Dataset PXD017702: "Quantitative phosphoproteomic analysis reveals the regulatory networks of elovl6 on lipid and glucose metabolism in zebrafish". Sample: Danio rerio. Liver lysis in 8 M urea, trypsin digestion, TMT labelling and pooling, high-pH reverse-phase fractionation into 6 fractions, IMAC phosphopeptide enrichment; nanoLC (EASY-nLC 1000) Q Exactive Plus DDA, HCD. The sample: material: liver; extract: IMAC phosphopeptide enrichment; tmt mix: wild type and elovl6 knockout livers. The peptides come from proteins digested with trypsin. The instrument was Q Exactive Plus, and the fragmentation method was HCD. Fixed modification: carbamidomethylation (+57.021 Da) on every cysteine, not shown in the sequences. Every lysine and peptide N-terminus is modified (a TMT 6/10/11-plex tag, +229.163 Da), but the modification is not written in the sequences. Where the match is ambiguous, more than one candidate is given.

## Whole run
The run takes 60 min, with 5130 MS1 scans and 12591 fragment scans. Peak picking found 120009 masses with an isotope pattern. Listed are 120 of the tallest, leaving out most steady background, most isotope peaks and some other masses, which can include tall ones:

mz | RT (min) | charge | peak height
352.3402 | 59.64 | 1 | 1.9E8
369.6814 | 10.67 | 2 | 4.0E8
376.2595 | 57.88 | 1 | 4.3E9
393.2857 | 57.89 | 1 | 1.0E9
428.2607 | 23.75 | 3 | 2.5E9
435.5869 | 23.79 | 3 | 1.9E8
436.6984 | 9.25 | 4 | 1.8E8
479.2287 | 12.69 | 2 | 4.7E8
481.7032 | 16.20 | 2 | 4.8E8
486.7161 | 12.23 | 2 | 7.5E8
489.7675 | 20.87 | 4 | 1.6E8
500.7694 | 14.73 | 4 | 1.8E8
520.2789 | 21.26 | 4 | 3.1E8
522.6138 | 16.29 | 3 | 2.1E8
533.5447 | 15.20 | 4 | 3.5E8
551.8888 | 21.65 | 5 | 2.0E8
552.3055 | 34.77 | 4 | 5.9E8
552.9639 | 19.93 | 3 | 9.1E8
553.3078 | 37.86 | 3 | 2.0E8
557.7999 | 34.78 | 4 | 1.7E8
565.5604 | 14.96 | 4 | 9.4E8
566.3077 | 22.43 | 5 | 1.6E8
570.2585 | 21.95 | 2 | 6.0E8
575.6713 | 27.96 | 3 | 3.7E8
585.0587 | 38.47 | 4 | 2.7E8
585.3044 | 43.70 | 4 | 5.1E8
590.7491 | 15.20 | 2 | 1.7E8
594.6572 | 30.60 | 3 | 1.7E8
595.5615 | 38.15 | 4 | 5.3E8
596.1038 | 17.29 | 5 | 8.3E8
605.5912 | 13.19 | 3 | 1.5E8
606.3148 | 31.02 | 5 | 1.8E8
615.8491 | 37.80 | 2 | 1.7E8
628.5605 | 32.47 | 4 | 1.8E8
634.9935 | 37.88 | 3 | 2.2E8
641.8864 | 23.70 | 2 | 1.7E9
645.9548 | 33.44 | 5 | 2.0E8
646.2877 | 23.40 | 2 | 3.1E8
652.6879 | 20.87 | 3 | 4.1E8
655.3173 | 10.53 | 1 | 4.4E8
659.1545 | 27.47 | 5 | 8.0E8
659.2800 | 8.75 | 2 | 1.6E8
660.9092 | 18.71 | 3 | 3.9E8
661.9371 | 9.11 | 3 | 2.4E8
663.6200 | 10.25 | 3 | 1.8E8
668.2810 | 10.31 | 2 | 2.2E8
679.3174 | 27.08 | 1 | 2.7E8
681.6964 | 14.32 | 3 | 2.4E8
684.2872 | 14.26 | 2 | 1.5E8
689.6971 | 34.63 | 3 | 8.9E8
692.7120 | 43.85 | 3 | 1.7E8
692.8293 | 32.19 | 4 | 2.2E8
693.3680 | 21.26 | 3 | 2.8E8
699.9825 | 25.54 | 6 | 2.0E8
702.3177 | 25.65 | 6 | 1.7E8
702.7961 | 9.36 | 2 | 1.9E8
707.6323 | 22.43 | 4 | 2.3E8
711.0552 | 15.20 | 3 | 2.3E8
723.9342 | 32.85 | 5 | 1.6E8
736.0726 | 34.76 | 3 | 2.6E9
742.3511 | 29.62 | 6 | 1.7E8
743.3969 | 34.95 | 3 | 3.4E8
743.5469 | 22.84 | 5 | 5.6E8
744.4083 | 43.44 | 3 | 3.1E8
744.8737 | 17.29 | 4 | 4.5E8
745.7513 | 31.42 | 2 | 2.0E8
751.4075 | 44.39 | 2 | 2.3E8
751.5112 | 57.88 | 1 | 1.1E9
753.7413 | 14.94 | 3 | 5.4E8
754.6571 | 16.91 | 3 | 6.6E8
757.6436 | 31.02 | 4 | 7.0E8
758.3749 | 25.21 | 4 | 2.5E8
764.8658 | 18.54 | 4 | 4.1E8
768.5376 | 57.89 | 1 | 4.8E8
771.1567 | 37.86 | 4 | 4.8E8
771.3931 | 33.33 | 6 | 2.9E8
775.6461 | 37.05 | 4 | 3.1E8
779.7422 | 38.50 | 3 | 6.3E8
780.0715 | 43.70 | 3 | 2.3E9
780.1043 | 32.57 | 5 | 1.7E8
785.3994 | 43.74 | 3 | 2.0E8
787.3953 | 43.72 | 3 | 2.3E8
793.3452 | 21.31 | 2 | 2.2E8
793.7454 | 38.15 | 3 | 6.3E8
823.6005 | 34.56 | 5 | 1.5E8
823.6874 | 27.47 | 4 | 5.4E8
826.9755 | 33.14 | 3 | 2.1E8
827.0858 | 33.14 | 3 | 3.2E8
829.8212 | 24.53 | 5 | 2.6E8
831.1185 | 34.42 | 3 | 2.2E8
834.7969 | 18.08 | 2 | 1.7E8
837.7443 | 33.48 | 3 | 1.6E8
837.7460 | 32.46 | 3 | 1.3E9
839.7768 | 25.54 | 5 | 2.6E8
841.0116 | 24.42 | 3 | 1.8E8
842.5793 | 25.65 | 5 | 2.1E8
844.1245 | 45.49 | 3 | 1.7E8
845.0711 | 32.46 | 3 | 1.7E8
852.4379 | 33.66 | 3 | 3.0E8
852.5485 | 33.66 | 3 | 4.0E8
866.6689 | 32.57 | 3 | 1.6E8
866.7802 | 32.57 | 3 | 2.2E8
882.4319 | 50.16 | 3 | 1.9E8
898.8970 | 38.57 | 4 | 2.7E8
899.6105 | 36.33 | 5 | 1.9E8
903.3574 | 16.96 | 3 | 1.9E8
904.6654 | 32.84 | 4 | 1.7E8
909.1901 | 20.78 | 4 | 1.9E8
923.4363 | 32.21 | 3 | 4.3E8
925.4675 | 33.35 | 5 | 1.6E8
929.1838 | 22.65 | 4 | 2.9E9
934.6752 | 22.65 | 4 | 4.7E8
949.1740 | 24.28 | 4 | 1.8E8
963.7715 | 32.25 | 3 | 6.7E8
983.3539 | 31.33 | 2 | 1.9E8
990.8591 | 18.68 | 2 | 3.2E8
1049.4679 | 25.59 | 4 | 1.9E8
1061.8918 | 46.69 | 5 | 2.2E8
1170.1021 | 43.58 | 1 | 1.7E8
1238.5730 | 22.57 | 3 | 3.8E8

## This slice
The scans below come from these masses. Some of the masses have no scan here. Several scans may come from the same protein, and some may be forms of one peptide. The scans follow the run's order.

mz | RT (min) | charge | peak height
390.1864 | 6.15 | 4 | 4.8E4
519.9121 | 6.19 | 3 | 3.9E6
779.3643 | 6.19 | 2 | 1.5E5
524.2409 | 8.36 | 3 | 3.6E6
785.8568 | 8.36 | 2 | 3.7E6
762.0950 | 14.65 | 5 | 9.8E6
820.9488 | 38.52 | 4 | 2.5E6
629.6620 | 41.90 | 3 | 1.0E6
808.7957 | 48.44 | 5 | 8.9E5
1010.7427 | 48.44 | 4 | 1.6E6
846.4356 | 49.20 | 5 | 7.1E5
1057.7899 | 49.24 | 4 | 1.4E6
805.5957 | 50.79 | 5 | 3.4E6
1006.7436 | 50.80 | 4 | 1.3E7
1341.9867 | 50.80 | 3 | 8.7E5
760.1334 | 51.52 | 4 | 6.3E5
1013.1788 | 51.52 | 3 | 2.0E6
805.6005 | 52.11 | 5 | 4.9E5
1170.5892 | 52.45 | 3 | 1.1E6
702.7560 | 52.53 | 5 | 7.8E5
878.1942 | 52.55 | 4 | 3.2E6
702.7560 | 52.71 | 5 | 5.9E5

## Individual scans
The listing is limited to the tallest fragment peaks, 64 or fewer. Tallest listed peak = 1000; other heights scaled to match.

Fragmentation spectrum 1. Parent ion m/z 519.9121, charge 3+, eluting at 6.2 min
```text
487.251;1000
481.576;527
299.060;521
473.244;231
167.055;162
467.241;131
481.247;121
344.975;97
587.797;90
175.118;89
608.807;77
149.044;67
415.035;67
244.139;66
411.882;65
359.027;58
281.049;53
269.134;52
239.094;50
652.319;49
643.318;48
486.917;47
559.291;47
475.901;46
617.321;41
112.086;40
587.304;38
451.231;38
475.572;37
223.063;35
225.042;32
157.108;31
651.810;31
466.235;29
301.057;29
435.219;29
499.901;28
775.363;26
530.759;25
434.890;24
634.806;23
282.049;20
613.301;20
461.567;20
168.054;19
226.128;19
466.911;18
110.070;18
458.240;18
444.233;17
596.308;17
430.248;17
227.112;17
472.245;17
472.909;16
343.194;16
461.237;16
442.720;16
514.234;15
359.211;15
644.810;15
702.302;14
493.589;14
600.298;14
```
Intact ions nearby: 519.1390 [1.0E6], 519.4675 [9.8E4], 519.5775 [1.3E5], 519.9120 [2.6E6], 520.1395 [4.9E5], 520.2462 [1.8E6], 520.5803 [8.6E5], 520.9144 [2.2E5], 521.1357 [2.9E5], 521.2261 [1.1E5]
Sequence: EAESERERS[Phospho]R 99%
Source protein: Pre-mRNA-splicing factor 38B isoform X1 (prpf38b, A0AC58GN07)
Ions assigned: 112.086 = Imm-R-NH3, 157.108 = y1-H2O, 175.118 = y1, 244.139 = y2-H3PO4, 343.194 = y5-H3PO4++, 359.211 = b1, 430.248 = b2, 451.231 = y7-H3PO4++, 466.235 = b6++, 487.251 = precursor-H3PO4+++, 514.234 = precursor-NH3+++, 530.759 = b7++, 559.291 = b3, 600.298 = b8-NH3++, 608.807 = b8++, 643.318 = b9-H3PO4++, 775.363 = b5

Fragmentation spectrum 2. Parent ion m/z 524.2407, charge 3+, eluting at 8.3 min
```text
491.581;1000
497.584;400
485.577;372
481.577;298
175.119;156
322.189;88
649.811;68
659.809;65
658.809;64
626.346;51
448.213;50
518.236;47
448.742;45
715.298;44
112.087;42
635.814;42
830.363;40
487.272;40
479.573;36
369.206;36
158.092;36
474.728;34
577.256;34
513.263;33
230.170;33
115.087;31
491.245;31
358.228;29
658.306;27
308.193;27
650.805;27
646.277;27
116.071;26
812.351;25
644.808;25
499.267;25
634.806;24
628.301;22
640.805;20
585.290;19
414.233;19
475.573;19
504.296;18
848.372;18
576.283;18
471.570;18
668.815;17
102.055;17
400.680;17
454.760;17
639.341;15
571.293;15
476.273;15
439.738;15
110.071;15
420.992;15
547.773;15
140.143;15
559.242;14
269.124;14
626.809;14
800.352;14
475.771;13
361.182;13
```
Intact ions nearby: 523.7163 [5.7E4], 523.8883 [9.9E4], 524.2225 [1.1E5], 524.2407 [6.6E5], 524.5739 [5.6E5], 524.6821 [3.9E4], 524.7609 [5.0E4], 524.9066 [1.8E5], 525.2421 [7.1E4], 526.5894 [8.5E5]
Sequence: QERPSS[Phospho]ESGER 95%; or QERPS[Phospho]SESGER 5%
Localization is not certain.
Source protein: Pre-mRNA-splicing factor 38B isoform X1 (prpf38b, A0AC58GN07)
Ions assigned for the leading candidate: 102.055 = Imm-E, 112.087 = Imm-R-NH3, 158.092 = y1-NH3, 175.119 = y1, 230.170 = cleaved tag, 322.189 = b3++, 358.228 = b1, 361.182 = y3, 414.233 = b5++, 448.213 = y4, 448.742 = b6-H3PO4++, 487.272 = b2, 491.581 = precursor-H3PO4+++, 513.263 = b7-H3PO4++, 518.236 = precursor-H2O+++, 559.242 = y5-H2O, 577.256 = y5, 585.290 = b9-H3PO4++, 626.346 = b3-NH3, 646.277 = y6-H3PO4, 649.811 = b10-H3PO4++, 830.363 = y8-H3PO4

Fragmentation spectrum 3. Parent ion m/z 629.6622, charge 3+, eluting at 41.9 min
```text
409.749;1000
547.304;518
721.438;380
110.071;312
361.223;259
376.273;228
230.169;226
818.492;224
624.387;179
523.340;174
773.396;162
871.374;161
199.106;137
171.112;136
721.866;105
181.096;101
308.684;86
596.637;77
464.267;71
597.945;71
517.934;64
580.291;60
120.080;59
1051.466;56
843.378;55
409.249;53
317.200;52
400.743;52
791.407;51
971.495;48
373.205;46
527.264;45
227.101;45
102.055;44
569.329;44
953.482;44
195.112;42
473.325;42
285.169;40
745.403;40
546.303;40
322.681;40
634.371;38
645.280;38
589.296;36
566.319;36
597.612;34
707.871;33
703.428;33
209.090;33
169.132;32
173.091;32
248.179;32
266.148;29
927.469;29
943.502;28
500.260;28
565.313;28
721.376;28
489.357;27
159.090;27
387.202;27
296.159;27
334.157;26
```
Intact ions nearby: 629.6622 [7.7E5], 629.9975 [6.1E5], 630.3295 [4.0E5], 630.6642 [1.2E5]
Sequence: SFT[Phospho]PEPTPPTFK 99%
Source protein: Calpastatin (cast, A0A8M3ALB2)
Ions assigned: 102.055 = Imm-E, 120.080 = Imm-F, 171.112 = internal PT-CO, 181.096 = internal PT-H2O, 195.112 = internal PP, 199.106 = internal PT, 209.090 = internal PE-H2O, 227.101 = internal PE, 230.169 = cleaved tag, 296.159 = internal PTP, 317.200 = b1, 361.223 = y4++, 376.273 = y1, 400.743 = y5-H2O++, 409.749 = y5++, 464.267 = b2, 523.340 = y2, 547.304 = b3-H3PO4, 624.387 = y3, 645.280 = b3, 703.428 = y4-H2O, 721.438 = y4, 773.396 = b5-H3PO4, 818.492 = y5, 843.378 = a5, 871.374 = b5, 971.495 = b7-H3PO4, 1051.466 = b7-H2O

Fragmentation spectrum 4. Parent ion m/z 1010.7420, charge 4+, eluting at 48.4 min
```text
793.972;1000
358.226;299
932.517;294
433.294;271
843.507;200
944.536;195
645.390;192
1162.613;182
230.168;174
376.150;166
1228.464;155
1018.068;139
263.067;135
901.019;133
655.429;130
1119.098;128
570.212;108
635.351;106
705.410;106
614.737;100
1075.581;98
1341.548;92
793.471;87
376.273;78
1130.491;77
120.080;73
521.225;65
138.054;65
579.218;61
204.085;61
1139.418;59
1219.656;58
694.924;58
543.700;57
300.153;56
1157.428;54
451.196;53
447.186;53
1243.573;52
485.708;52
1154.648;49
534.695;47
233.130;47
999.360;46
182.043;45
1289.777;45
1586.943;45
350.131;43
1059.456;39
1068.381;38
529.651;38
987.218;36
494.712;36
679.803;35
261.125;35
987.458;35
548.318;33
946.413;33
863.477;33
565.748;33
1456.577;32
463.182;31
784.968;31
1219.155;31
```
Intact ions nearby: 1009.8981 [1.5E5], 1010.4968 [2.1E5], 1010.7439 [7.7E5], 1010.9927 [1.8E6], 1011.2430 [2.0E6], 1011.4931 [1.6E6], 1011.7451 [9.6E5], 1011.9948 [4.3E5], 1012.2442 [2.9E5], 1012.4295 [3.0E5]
Sequence: QPS[Phospho]M[Oxidation]DDSAALDM[Oxidation]LSSDFSDVPTVKPTVSDGK 99%
Source protein: Calpastatin (cast, A0A8M3ALB2)
Ions assigned: 120.080 = Imm-F, 230.168 = cleaved tag, 233.130 = internal M[Oxidation]L-CO, 261.125 = internal M[Oxidation]L, 263.067 = internal M[Oxidation]D, 300.153 = internal ALD, 350.131 = internal SDF, 358.226 = b1, 376.150 = internal LDM[Oxidation], 376.273 = y1, 433.294 = y2, 447.186 = internal ALDM[Oxidation], 463.182 = internal DM[Oxidation]LS, 529.651 = y11+++, 548.318 = y3, 635.351 = y4, 645.390 = y8++, 655.429 = internal PTVK, 694.924 = y9++, 784.968 = y11-H2O++, 793.972 = y11++, 843.507 = y12++, 901.019 = y13++, 932.517 = y7, 944.536 = y14++, 999.360 = b6, 1018.068 = y15++, 1059.456 = b8-H3PO4, 1068.381 = b7-H2O, 1075.581 = y16++, 1119.098 = y17++, 1130.491 = b9-H3PO4, 1139.418 = b8-H2O, 1157.428 = b8, 1162.613 = y18++, 1219.155 = y19++, 1219.656 = y19++ iso1, 1228.464 = b9, 1243.573 = b10-H3PO4, 1289.777 = y8, 1341.548 = b10, 1456.577 = b11, 1586.943 = y11

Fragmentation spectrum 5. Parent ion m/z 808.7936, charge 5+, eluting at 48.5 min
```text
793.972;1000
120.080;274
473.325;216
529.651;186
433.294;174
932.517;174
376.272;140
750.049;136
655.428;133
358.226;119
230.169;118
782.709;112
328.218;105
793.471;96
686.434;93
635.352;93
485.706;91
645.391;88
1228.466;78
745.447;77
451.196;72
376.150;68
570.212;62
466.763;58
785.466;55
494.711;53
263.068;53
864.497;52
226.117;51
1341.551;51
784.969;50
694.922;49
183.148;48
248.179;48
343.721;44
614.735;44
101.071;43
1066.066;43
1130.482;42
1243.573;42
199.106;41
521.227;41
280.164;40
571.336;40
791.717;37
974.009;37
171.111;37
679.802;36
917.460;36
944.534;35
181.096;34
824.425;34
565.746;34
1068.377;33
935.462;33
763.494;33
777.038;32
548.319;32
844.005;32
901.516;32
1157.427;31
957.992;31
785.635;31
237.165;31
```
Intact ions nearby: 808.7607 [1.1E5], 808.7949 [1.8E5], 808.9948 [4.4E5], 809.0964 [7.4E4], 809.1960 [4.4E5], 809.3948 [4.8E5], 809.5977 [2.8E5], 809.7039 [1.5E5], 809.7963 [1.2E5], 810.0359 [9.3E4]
The same neutral mass as scan 4, in a different charge state and at about the same time. Shared peaks include that scan's y3, y4, y7, y8++, y9++, y11++, y11+++ and y14++.
Sequence: QPS[Phospho]M[Oxidation]DDSAALDM[Oxidation]LSSDFSDVPTVKPTVSDGK 80%; or QPSM[Oxidation]DDS[Phospho]AALDM[Oxidation]LSSDFSDVPTVKPTVSDGK 10%
Localization is not certain.
Source protein: Calpastatin (cast, A0A8M3ALB2)
Ions assigned for the leading candidate: 101.071 = Imm-Q, 120.080 = Imm-F, 171.111 = internal PT-CO, 181.096 = internal PT-H2O, 199.106 = internal PT, 230.169 = cleaved tag, 263.068 = internal M[Oxidation]D, 358.226 = b1, 376.150 = internal LDM[Oxidation], 376.272 = y1, 433.294 = y2, 466.763 = y7++, 529.651 = y11+++, 548.319 = y3, 635.352 = y4, 645.391 = y8++, 655.428 = internal PTVK, 694.922 = y9++, 745.447 = y10++, 784.969 = y11-H2O++, 785.466 = y11-NH3++, 793.972 = y11++, 932.517 = y7, 944.534 = y14++, 1068.377 = b7-H2O, 1130.482 = b9-H3PO4, 1157.427 = b8, 1228.466 = b9, 1243.573 = b10-H3PO4, 1341.551 = b10

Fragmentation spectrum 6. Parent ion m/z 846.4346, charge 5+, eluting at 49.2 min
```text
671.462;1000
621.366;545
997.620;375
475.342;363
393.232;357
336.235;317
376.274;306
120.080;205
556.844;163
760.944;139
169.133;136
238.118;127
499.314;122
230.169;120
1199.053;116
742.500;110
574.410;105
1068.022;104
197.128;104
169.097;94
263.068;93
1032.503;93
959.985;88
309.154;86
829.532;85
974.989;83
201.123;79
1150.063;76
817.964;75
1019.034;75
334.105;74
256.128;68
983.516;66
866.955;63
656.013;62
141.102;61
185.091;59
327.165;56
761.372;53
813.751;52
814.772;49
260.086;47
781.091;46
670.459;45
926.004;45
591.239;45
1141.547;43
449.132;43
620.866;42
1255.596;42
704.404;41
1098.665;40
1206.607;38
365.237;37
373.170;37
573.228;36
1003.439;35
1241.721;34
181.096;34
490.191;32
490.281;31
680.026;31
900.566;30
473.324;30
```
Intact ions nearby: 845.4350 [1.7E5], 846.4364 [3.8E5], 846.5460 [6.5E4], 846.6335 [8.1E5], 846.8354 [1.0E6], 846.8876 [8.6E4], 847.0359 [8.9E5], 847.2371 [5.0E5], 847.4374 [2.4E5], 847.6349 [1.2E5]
Sequence: YPPPAKEPS[Phospho]LNTDDAM[Oxidation]DILSGDFTTPASAPVVK 99%
Source protein: Calpastatin (cast, A0A8M3ALB2)
Ions assigned: 120.080 = Imm-F, 141.102 = internal PA-CO, 169.097 = internal PA, 169.133 = internal PV-CO, 197.128 = internal PV, 201.123 = internal LS, 230.169 = cleaved tag, 238.118 = internal PAS-H2O, 256.128 = internal PAS, 260.086 = internal SGD, 263.068 = internal M[Oxidation]D, 327.165 = internal PASA, 334.105 = internal DAM[Oxidation], 336.235 = y4++, 365.237 = a1, 373.170 = internal LSGD, 376.274 = y1, 393.232 = b1, 449.132 = internal DDAM[Oxidation], 475.342 = y2, 490.281 = b2, 499.314 = y8++, 556.844 = b6++, 574.410 = y3, 621.366 = b7++, 671.462 = y4, 704.404 = b9-H3PO4++, 742.500 = y5, 760.944 = b10-H3PO4++, 817.964 = b11-H3PO4++, 829.532 = y6, 866.955 = b11++, 900.566 = y7, 926.004 = b13-H3PO4++, 974.989 = b13++, 983.516 = b14-H3PO4++, 997.620 = y8, 1019.034 = b15-H3PO4++, 1032.503 = b14++, 1068.022 = b15++, 1098.665 = y9, 1141.547 = b16++, 1150.063 = b17-H3PO4++, 1199.053 = b17++, 1206.607 = b18-H3PO4++, 1241.721 = b7, 1255.596 = b18++

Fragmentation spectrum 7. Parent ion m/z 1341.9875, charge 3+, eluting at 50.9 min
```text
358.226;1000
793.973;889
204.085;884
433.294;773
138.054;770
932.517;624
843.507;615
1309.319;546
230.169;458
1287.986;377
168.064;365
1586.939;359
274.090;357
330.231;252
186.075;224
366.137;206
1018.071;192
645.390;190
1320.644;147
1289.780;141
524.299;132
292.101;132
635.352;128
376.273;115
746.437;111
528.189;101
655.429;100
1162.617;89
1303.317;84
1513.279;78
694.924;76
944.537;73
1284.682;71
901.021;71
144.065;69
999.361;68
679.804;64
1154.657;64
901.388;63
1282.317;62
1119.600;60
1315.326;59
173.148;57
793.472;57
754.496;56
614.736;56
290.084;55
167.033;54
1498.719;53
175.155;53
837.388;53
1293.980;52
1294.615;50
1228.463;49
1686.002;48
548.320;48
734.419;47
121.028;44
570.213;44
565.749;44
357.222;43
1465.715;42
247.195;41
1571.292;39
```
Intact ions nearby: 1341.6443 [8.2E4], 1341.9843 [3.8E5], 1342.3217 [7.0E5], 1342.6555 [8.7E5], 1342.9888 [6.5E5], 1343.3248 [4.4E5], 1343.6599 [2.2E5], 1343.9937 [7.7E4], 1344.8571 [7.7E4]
Relative to scan 4, the neutral mass is about 16.00 Da lighter. Shared peaks include scan 4's y9++, y11, y11++, y12++, y13++, y14++, y15++ and y18++.
Sequence: QPS[Phospho]M[Oxidation]DDSAALDMLSSDFSDVPTVKPTVSDGK 99%
Source protein: Calpastatin (cast, A0A8M3ALB2)
Ions assigned: 230.169 = cleaved tag, 330.231 = a1, 358.226 = b1, 376.273 = y1, 433.294 = y2, 524.299 = b3-H3PO4, 548.320 = y3, 635.352 = y4, 645.390 = y8++, 655.429 = internal PTVK, 694.924 = y9++, 734.419 = y5, 793.973 = y11++, 843.507 = y12++, 901.021 = y13++, 901.388 = b6-H3PO4, 932.517 = y7, 944.537 = y14++, 999.361 = b6, 1018.071 = y15++, 1162.617 = y18++, 1228.463 = b9, 1284.682 = y20++, 1289.780 = y8, 1309.319 = precursor-H3PO4+++, 1320.644 = precursor-CH4SO+++, 1513.279 = y25++, 1586.939 = y11, 1686.002 = y12

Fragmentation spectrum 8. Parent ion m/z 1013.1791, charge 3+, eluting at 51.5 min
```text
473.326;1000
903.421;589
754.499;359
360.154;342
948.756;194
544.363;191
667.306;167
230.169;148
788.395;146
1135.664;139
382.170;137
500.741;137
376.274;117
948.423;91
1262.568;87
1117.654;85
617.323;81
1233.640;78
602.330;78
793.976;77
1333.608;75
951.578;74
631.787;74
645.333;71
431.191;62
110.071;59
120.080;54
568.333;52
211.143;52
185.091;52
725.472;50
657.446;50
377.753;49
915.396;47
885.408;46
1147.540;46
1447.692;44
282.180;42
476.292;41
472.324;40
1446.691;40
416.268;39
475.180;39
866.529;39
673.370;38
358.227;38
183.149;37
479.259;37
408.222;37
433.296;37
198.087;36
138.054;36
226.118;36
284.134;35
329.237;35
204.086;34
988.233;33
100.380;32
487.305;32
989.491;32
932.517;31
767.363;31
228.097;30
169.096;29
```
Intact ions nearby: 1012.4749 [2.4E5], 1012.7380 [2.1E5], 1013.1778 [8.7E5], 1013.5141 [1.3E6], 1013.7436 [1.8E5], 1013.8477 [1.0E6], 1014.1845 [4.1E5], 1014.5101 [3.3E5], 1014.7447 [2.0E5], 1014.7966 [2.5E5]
Sequence: VSADADDPFDALSGTLPSS[Phospho]QPLAPK 90%; or VSADADDPFDALSGTLPS[Phospho]SQPLAPK 10%
Localization is not certain.
Source protein: Calpastatin (cast, A0A8M3ALB2)
Ions assigned for the leading candidate: 120.080 = Imm-F, 169.096 = internal AP, 183.149 = internal LP-CO, 185.091 = internal PS, 211.143 = internal LP, 226.118 = internal QP, 230.169 = cleaved tag, 282.180 = internal PLA, 329.237 = b1, 360.154 = internal DPF, 376.274 = y1, 377.753 = y5++, 416.268 = b2, 431.191 = internal PFDA, 473.326 = y2, 475.180 = internal DDPF, 476.292 = y7-H3PO4++, 487.305 = b3, 544.363 = y3, 568.333 = y9-H3PO4++, 602.330 = b4, 617.323 = y9++, 657.446 = y4, 673.370 = b5, 754.499 = y5, 788.395 = b6, 885.408 = b7-H2O, 903.421 = b7, 951.578 = y7-H3PO4, 1135.664 = y9-H3PO4, 1147.540 = b9, 1233.640 = y9, 1262.568 = b10, 1333.608 = b11, 1446.691 = b12, 1447.692 = b12 iso1

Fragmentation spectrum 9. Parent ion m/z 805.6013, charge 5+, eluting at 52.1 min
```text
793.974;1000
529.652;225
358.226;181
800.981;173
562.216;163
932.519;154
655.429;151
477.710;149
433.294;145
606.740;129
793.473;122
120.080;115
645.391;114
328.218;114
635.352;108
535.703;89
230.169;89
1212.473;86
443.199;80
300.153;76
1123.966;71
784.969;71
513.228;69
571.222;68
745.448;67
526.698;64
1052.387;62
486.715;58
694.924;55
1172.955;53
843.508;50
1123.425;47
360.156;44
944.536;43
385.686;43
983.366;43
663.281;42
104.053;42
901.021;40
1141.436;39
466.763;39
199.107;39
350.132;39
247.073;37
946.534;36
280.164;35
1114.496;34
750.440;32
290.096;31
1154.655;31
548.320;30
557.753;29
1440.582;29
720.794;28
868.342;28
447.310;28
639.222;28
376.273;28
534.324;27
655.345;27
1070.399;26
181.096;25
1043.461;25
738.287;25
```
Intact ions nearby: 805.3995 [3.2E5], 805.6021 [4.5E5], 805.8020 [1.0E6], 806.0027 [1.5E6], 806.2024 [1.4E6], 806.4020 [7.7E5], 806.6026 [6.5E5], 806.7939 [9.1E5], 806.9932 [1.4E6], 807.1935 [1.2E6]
Same neutral mass as scan 7, in a different charge state. A modification may sit on another residue here, which would move the fragments between the two sites. Recurring here: scan 7's y4, y7, y8++, y9++, y11++, y12++, y13++ and y14++.
Sequence: QPS[Phospho]MDDSAALDM[Oxidation]LSSDFSDVPTVKPTVSDGK 99%
Source protein: Calpastatin (cast, A0A8M3ALB2)
Ions assigned: 104.053 = Imm-M, 120.080 = Imm-F, 181.096 = internal PT-H2O, 199.107 = internal PT, 230.169 = cleaved tag, 247.073 = internal MD, 290.096 = internal SSD, 300.153 = internal ALD, 350.132 = internal SDF, 358.226 = b1, 376.273 = y1, 433.294 = y2, 466.763 = y7++, 529.652 = y11+++, 548.320 = y3, 635.352 = y4, 645.391 = y8++, 655.345 = b4-H3PO4, 655.429 = internal PTVK, 694.924 = y9++, 745.448 = y10++, 784.969 = y11-H2O++, 793.974 = y11++, 843.508 = y12++, 868.342 = b5, 901.021 = y13++, 932.519 = y7, 944.536 = y14++, 983.366 = b6, 1043.461 = b8-H3PO4, 1052.387 = b7-H2O, 1070.399 = b7, 1114.496 = b9-H3PO4, 1123.425 = b8-H2O, 1141.436 = b8, 1212.473 = b9, 1440.582 = b11

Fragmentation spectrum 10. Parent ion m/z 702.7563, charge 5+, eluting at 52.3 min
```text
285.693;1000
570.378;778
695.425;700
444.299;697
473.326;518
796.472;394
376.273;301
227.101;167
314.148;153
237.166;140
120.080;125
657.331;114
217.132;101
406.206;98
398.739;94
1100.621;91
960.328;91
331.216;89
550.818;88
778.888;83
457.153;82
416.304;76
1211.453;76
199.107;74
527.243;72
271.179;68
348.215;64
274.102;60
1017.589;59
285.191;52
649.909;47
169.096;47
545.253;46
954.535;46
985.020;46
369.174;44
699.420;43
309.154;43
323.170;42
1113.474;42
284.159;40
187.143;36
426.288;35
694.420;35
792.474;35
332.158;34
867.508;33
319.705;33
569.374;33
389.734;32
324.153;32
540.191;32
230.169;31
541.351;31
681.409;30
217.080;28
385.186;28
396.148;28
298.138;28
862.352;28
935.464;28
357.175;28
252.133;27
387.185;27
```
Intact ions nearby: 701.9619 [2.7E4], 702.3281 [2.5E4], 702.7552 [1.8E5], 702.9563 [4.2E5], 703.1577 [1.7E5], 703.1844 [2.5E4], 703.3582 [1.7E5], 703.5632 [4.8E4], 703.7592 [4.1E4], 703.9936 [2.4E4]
Sequence: TIPPGPPQT[Phospho]PDEDPFSALGDTLSAPEPPK 98%
Source protein: Calpastatin (cast, A0A8M3ALB2)
Ions assigned: 120.080 = Imm-F, 169.096 = internal AP, 199.107 = internal PE-CO, 217.080 = internal DT, 227.101 = internal PE, 230.169 = cleaved tag, 237.166 = y2++, 252.133 = internal PPG, 274.102 = internal GDT, 285.693 = y3++, 298.138 = internal APE, 314.148 = internal PFS-H2O, 323.170 = internal PPQ, 324.153 = internal PEP, 331.216 = b1, 332.158 = internal PFS, 357.175 = internal ALGD, 376.273 = y1, 387.185 = internal LGDT, 389.734 = y5-H2O++, 398.739 = y5++, 416.304 = a2, 426.288 = b2-H2O, 444.299 = b2, 457.153 = internal PDED, 473.326 = y2, 541.351 = b3, 570.378 = y3, 681.409 = y4-H2O, 695.425 = b5, 699.420 = y4, 792.474 = b6, 796.472 = y5, 867.508 = y6, 954.535 = y7, 1017.589 = b8, 1100.621 = b9-H3PO4

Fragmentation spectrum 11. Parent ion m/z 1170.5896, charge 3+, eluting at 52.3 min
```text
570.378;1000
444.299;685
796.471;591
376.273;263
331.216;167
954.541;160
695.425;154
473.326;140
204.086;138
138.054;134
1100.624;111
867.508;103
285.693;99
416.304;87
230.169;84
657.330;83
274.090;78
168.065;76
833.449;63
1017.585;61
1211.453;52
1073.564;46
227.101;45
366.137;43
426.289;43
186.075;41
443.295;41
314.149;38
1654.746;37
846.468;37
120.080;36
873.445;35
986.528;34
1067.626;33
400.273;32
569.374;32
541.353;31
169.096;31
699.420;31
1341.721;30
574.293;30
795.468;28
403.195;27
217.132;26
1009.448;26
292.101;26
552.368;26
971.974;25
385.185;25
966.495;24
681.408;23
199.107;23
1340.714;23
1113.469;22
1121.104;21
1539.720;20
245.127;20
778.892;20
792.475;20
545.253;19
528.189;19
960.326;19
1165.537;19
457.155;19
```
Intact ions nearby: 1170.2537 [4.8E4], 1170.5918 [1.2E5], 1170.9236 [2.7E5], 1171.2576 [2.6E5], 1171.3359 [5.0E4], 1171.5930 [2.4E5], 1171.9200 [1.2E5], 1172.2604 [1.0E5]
Same neutral mass as scan 10, in a different charge state and at about the same time. The peaks in common include that scan's y1, y2, y3, y3++, y4, y5, y6 and y7.
Sequence: TIPPGPPQT[Phospho]PDEDPFSALGDTLSAPEPPK 99%
Source protein: Calpastatin (cast, A0A8M3ALB2)
Ions assigned: 120.080 = Imm-F, 169.096 = internal AP, 199.107 = internal PE-CO, 217.132 = internal PF-CO, 227.101 = internal PE, 230.169 = cleaved tag, 245.127 = internal PF, 285.693 = y3++, 331.216 = b1, 376.273 = y1, 403.195 = internal PFSA, 416.304 = a2, 426.289 = b2-H2O, 444.299 = b2, 457.155 = internal PDED, 473.326 = y2, 541.353 = b3, 552.368 = y3-H2O, 570.378 = y3, 574.293 = internal PPGPPQ, 681.408 = y4-H2O, 695.425 = b5, 699.420 = y4, 792.475 = b6, 796.471 = y5, 867.508 = y6, 954.541 = y7, 1017.585 = b8, 1067.626 = y8, 1100.624 = b9-H3PO4, 1340.714 = y11, 1341.721 = y11 iso1, 1539.720 = b12, 1654.746 = b13

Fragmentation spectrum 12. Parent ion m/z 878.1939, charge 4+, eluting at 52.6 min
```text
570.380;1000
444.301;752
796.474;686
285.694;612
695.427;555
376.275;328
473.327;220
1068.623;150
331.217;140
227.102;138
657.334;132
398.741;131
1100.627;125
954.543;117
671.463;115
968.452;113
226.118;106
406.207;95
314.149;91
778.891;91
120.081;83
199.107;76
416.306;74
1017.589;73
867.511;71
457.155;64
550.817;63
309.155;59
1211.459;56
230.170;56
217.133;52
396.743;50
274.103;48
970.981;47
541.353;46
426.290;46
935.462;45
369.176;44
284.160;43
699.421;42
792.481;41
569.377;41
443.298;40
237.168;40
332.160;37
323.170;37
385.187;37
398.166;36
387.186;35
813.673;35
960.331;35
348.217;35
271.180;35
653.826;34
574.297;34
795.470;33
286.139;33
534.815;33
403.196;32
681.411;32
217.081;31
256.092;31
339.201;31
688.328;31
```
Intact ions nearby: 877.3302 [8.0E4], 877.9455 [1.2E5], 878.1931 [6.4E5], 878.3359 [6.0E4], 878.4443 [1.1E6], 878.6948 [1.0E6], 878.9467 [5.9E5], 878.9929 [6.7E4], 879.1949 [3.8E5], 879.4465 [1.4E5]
The same neutral mass as scan 11, at another charge and at about the same time. The peaks in common include scan 11's y1, y2, y3, y3++, y4, y5, y6 and y7.
Sequence: TIPPGPPQT[Phospho]PDEDPFSALGDTLSAPEPPK 98%
Source protein: Calpastatin (cast, A0A8M3ALB2)
Ions assigned: 120.081 = Imm-F, 199.107 = internal PE-CO, 217.081 = internal DT, 226.118 = internal PQ, 227.102 = internal PE, 230.170 = cleaved tag, 237.168 = y2++, 256.092 = internal GDT-H2O, 274.103 = internal GDT, 285.694 = y3++, 286.139 = internal LGD, 314.149 = internal PFS-H2O, 323.170 = internal PPQ, 331.217 = b1, 332.160 = internal PFS, 376.275 = y1, 387.186 = internal LGDT, 398.741 = y5++, 403.196 = internal PFSA, 416.306 = a2, 426.290 = b2-H2O, 444.301 = b2, 457.155 = internal PDED, 473.327 = y2, 541.353 = b3, 570.380 = y3, 574.297 = internal PPGPPQ, 681.411 = y4-H2O, 695.427 = b5, 699.421 = y4, 792.481 = b6, 796.474 = y5, 867.511 = y6, 954.543 = y7, 1017.589 = b8, 1100.627 = b9-H3PO4

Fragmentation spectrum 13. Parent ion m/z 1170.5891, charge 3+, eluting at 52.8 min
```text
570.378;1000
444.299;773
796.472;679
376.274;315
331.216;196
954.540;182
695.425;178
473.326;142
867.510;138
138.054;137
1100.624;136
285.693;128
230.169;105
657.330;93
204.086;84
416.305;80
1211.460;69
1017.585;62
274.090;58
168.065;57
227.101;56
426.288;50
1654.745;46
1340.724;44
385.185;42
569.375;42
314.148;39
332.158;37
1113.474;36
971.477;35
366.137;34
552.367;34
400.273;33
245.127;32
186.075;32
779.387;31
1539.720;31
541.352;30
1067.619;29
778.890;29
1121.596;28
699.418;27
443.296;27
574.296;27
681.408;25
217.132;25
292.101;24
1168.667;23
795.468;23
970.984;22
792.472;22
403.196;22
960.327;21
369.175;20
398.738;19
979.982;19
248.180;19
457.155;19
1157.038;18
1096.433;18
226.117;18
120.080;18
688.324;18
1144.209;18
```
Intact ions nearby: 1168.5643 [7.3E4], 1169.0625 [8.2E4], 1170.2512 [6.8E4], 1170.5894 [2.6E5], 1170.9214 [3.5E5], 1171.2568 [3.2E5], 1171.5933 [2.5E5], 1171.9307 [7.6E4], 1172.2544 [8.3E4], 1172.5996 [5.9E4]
The same neutral mass as scan 10, at another charge. Recurring here: scan 10's y2, y3, y3++, y4, y5, y5++, y6 and y7.
Sequence: TIPPGPPQT[Phospho]PDEDPFSALGDTLSAPEPPK 99%
Source protein: Calpastatin (cast, A0A8M3ALB2)
Ions assigned: 120.080 = Imm-F, 217.132 = internal PF-CO, 226.117 = internal PQ, 227.101 = internal PE, 230.169 = cleaved tag, 245.127 = internal PF, 285.693 = y3++, 314.148 = internal PFS-H2O, 331.216 = b1, 332.158 = internal PFS, 376.274 = y1, 398.738 = y5++, 403.196 = internal PFSA, 416.305 = a2, 426.288 = b2-H2O, 444.299 = b2, 457.155 = internal PDED, 473.326 = y2, 541.352 = b3, 552.367 = y3-H2O, 570.378 = y3, 574.296 = internal PPGPPQ, 681.408 = y4-H2O, 695.425 = b5, 699.418 = y4, 792.472 = b6, 796.472 = y5, 867.510 = y6, 954.540 = y7, 1017.585 = b8, 1067.619 = y8, 1100.624 = b9-H3PO4, 1168.667 = y9, 1340.724 = y11, 1539.720 = b12, 1654.745 = b13

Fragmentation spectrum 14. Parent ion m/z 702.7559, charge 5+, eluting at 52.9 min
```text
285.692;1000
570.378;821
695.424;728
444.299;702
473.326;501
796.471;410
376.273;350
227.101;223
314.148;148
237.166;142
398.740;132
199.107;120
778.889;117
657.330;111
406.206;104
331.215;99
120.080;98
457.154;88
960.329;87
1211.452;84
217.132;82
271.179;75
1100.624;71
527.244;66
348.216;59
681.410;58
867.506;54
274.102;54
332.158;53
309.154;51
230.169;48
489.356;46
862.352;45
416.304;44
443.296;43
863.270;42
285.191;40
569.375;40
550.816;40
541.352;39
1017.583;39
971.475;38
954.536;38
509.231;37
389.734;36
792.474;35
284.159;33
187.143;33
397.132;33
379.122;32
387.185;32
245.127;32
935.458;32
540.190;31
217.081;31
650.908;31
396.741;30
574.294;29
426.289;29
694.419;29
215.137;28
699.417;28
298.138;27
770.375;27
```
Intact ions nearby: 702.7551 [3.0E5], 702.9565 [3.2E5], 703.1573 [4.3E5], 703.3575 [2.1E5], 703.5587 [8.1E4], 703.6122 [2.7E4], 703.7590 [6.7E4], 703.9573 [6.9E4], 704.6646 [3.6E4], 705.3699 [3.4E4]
The same precursor as scan 10. Recurring here: scan 10's y2++, y3, y3++, y4, y5, y5++, y6 and y7.
Sequence: TIPPGPPQT[Phospho]PDEDPFSALGDTLSAPEPPK 98%
Source protein: Calpastatin (cast, A0A8M3ALB2)
Ions assigned: 120.080 = Imm-F, 187.143 = internal TL-CO, 199.107 = internal PE-CO, 215.137 = internal TL, 217.081 = internal DT, 217.132 = internal PF-CO, 227.101 = internal PE, 230.169 = cleaved tag, 237.166 = y2++, 245.127 = internal PF, 274.102 = internal GDT, 285.692 = y3++, 298.138 = internal APE, 314.148 = internal PFS-H2O, 331.215 = b1, 332.158 = internal PFS, 376.273 = y1, 387.185 = internal LGDT, 389.734 = y5-H2O++, 398.740 = y5++, 416.304 = a2, 426.289 = b2-H2O, 444.299 = b2, 457.154 = internal PDED, 473.326 = y2, 541.352 = b3, 570.378 = y3, 574.294 = internal PPGPPQ, 681.410 = y4-H2O, 695.424 = b5, 699.417 = y4, 792.474 = b6, 796.471 = y5, 867.506 = y6, 954.536 = y7, 1017.583 = b8, 1100.624 = b9-H3PO4

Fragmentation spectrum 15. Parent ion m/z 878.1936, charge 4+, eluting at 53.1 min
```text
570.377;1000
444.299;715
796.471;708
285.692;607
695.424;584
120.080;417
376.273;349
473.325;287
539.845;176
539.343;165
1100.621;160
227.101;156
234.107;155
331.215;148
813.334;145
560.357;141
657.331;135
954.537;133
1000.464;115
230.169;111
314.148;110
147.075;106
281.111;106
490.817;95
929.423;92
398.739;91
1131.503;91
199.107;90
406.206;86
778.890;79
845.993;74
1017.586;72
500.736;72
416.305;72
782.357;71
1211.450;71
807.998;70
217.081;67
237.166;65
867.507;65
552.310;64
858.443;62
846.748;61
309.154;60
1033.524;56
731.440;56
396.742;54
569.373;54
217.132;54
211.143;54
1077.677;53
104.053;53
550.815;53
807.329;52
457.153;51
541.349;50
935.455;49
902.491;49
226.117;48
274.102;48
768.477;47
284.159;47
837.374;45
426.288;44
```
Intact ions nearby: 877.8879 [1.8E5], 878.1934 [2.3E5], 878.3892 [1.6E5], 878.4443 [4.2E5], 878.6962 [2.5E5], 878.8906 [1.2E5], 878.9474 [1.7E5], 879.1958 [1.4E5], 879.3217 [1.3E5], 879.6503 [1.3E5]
Same neutral mass as scan 10, in a different charge state. Shared peaks include that scan's y2, y2++, y3, y3++, y5, y5++, y6 and y7.
Sequence: TIPPGPPQT[Phospho]PDEDPFSALGDTLSAPEPPK 90%
Source protein: Calpastatin (cast, A0A8M3ALB2)
Ions assigned: 120.080 = Imm-F, 199.107 = internal PE-CO, 211.143 = internal IP, 217.081 = internal DT, 226.117 = internal PQ, 227.101 = internal PE, 230.169 = cleaved tag, 237.166 = y2++, 274.102 = internal GDT, 285.692 = y3++, 331.215 = b1, 376.273 = y1, 398.739 = y5++, 416.305 = a2, 426.288 = b2-H2O, 444.299 = b2, 457.153 = internal PDED, 473.325 = y2, 541.349 = b3, 570.377 = y3, 695.424 = b5, 796.471 = y5, 867.507 = y6, 954.537 = y7, 1017.586 = b8, 1100.621 = b9-H3PO4

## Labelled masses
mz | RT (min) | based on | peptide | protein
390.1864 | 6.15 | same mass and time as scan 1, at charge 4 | EAESERERS[Phospho]R | prpf38b
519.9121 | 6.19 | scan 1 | EAESERERS[Phospho]R | prpf38b
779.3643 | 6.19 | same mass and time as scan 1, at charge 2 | EAESERERS[Phospho]R | prpf38b
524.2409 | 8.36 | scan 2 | QERPSS[Phospho]ESGER (site uncertain) | prpf38b
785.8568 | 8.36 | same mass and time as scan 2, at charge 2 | QERPSS[Phospho]ESGER (site uncertain) | prpf38b
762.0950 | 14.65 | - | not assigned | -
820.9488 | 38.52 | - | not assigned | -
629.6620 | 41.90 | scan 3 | SFT[Phospho]PEPTPPTFK | cast
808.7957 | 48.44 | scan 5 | QPS[Phospho]M[Oxidation]DDSAALDM[Oxidation]LSSDFSDVPTVKPTVSDGK (site uncertain) | cast
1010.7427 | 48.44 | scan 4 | QPS[Phospho]M[Oxidation]DDSAALDM[Oxidation]LSSDFSDVPTVKPTVSDGK | cast
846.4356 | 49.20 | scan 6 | YPPPAKEPS[Phospho]LNTDDAM[Oxidation]DILSGDFTTPASAPVVK | cast
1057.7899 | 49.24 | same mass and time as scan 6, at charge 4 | YPPPAKEPS[Phospho]LNTDDAM[Oxidation]DILSGDFTTPASAPVVK | cast
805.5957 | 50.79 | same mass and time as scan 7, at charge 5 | QPS[Phospho]M[Oxidation]DDSAALDMLSSDFSDVPTVKPTVSDGK | cast
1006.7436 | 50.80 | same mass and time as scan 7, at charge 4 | QPS[Phospho]M[Oxidation]DDSAALDMLSSDFSDVPTVKPTVSDGK | cast
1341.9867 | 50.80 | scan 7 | QPS[Phospho]M[Oxidation]DDSAALDMLSSDFSDVPTVKPTVSDGK | cast
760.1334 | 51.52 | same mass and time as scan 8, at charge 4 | VSADADDPFDALSGTLPSS[Phospho]QPLAPK (site uncertain) | cast
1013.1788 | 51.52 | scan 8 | VSADADDPFDALSGTLPSS[Phospho]QPLAPK (site uncertain) | cast
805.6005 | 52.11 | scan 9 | QPS[Phospho]MDDSAALDM[Oxidation]LSSDFSDVPTVKPTVSDGK | cast
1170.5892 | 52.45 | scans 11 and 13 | TIPPGPPQT[Phospho]PDEDPFSALGDTLSAPEPPK | cast
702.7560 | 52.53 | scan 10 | TIPPGPPQT[Phospho]PDEDPFSALGDTLSAPEPPK | cast
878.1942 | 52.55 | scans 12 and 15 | TIPPGPPQT[Phospho]PDEDPFSALGDTLSAPEPPK | cast
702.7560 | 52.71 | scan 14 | TIPPGPPQT[Phospho]PDEDPFSALGDTLSAPEPPK | cast

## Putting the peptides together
- Scans 1 and 2: 2 peptides of Pre-mRNA-splicing factor 38B isoform X1 (prpf38b, A0AC58GN07). These scans cover residues 358-367 and 482-492 of its 501 residues.
- Scans 3, 4, 5, 6, 7, 8, 9, 10, 11, 12, 13, 14 and 15: 5 peptides of Calpastatin (cast, A0A8M3ALB2). These scans cover residues 179-203, 421-453, 504-532 and 732-774 of its 845 residues.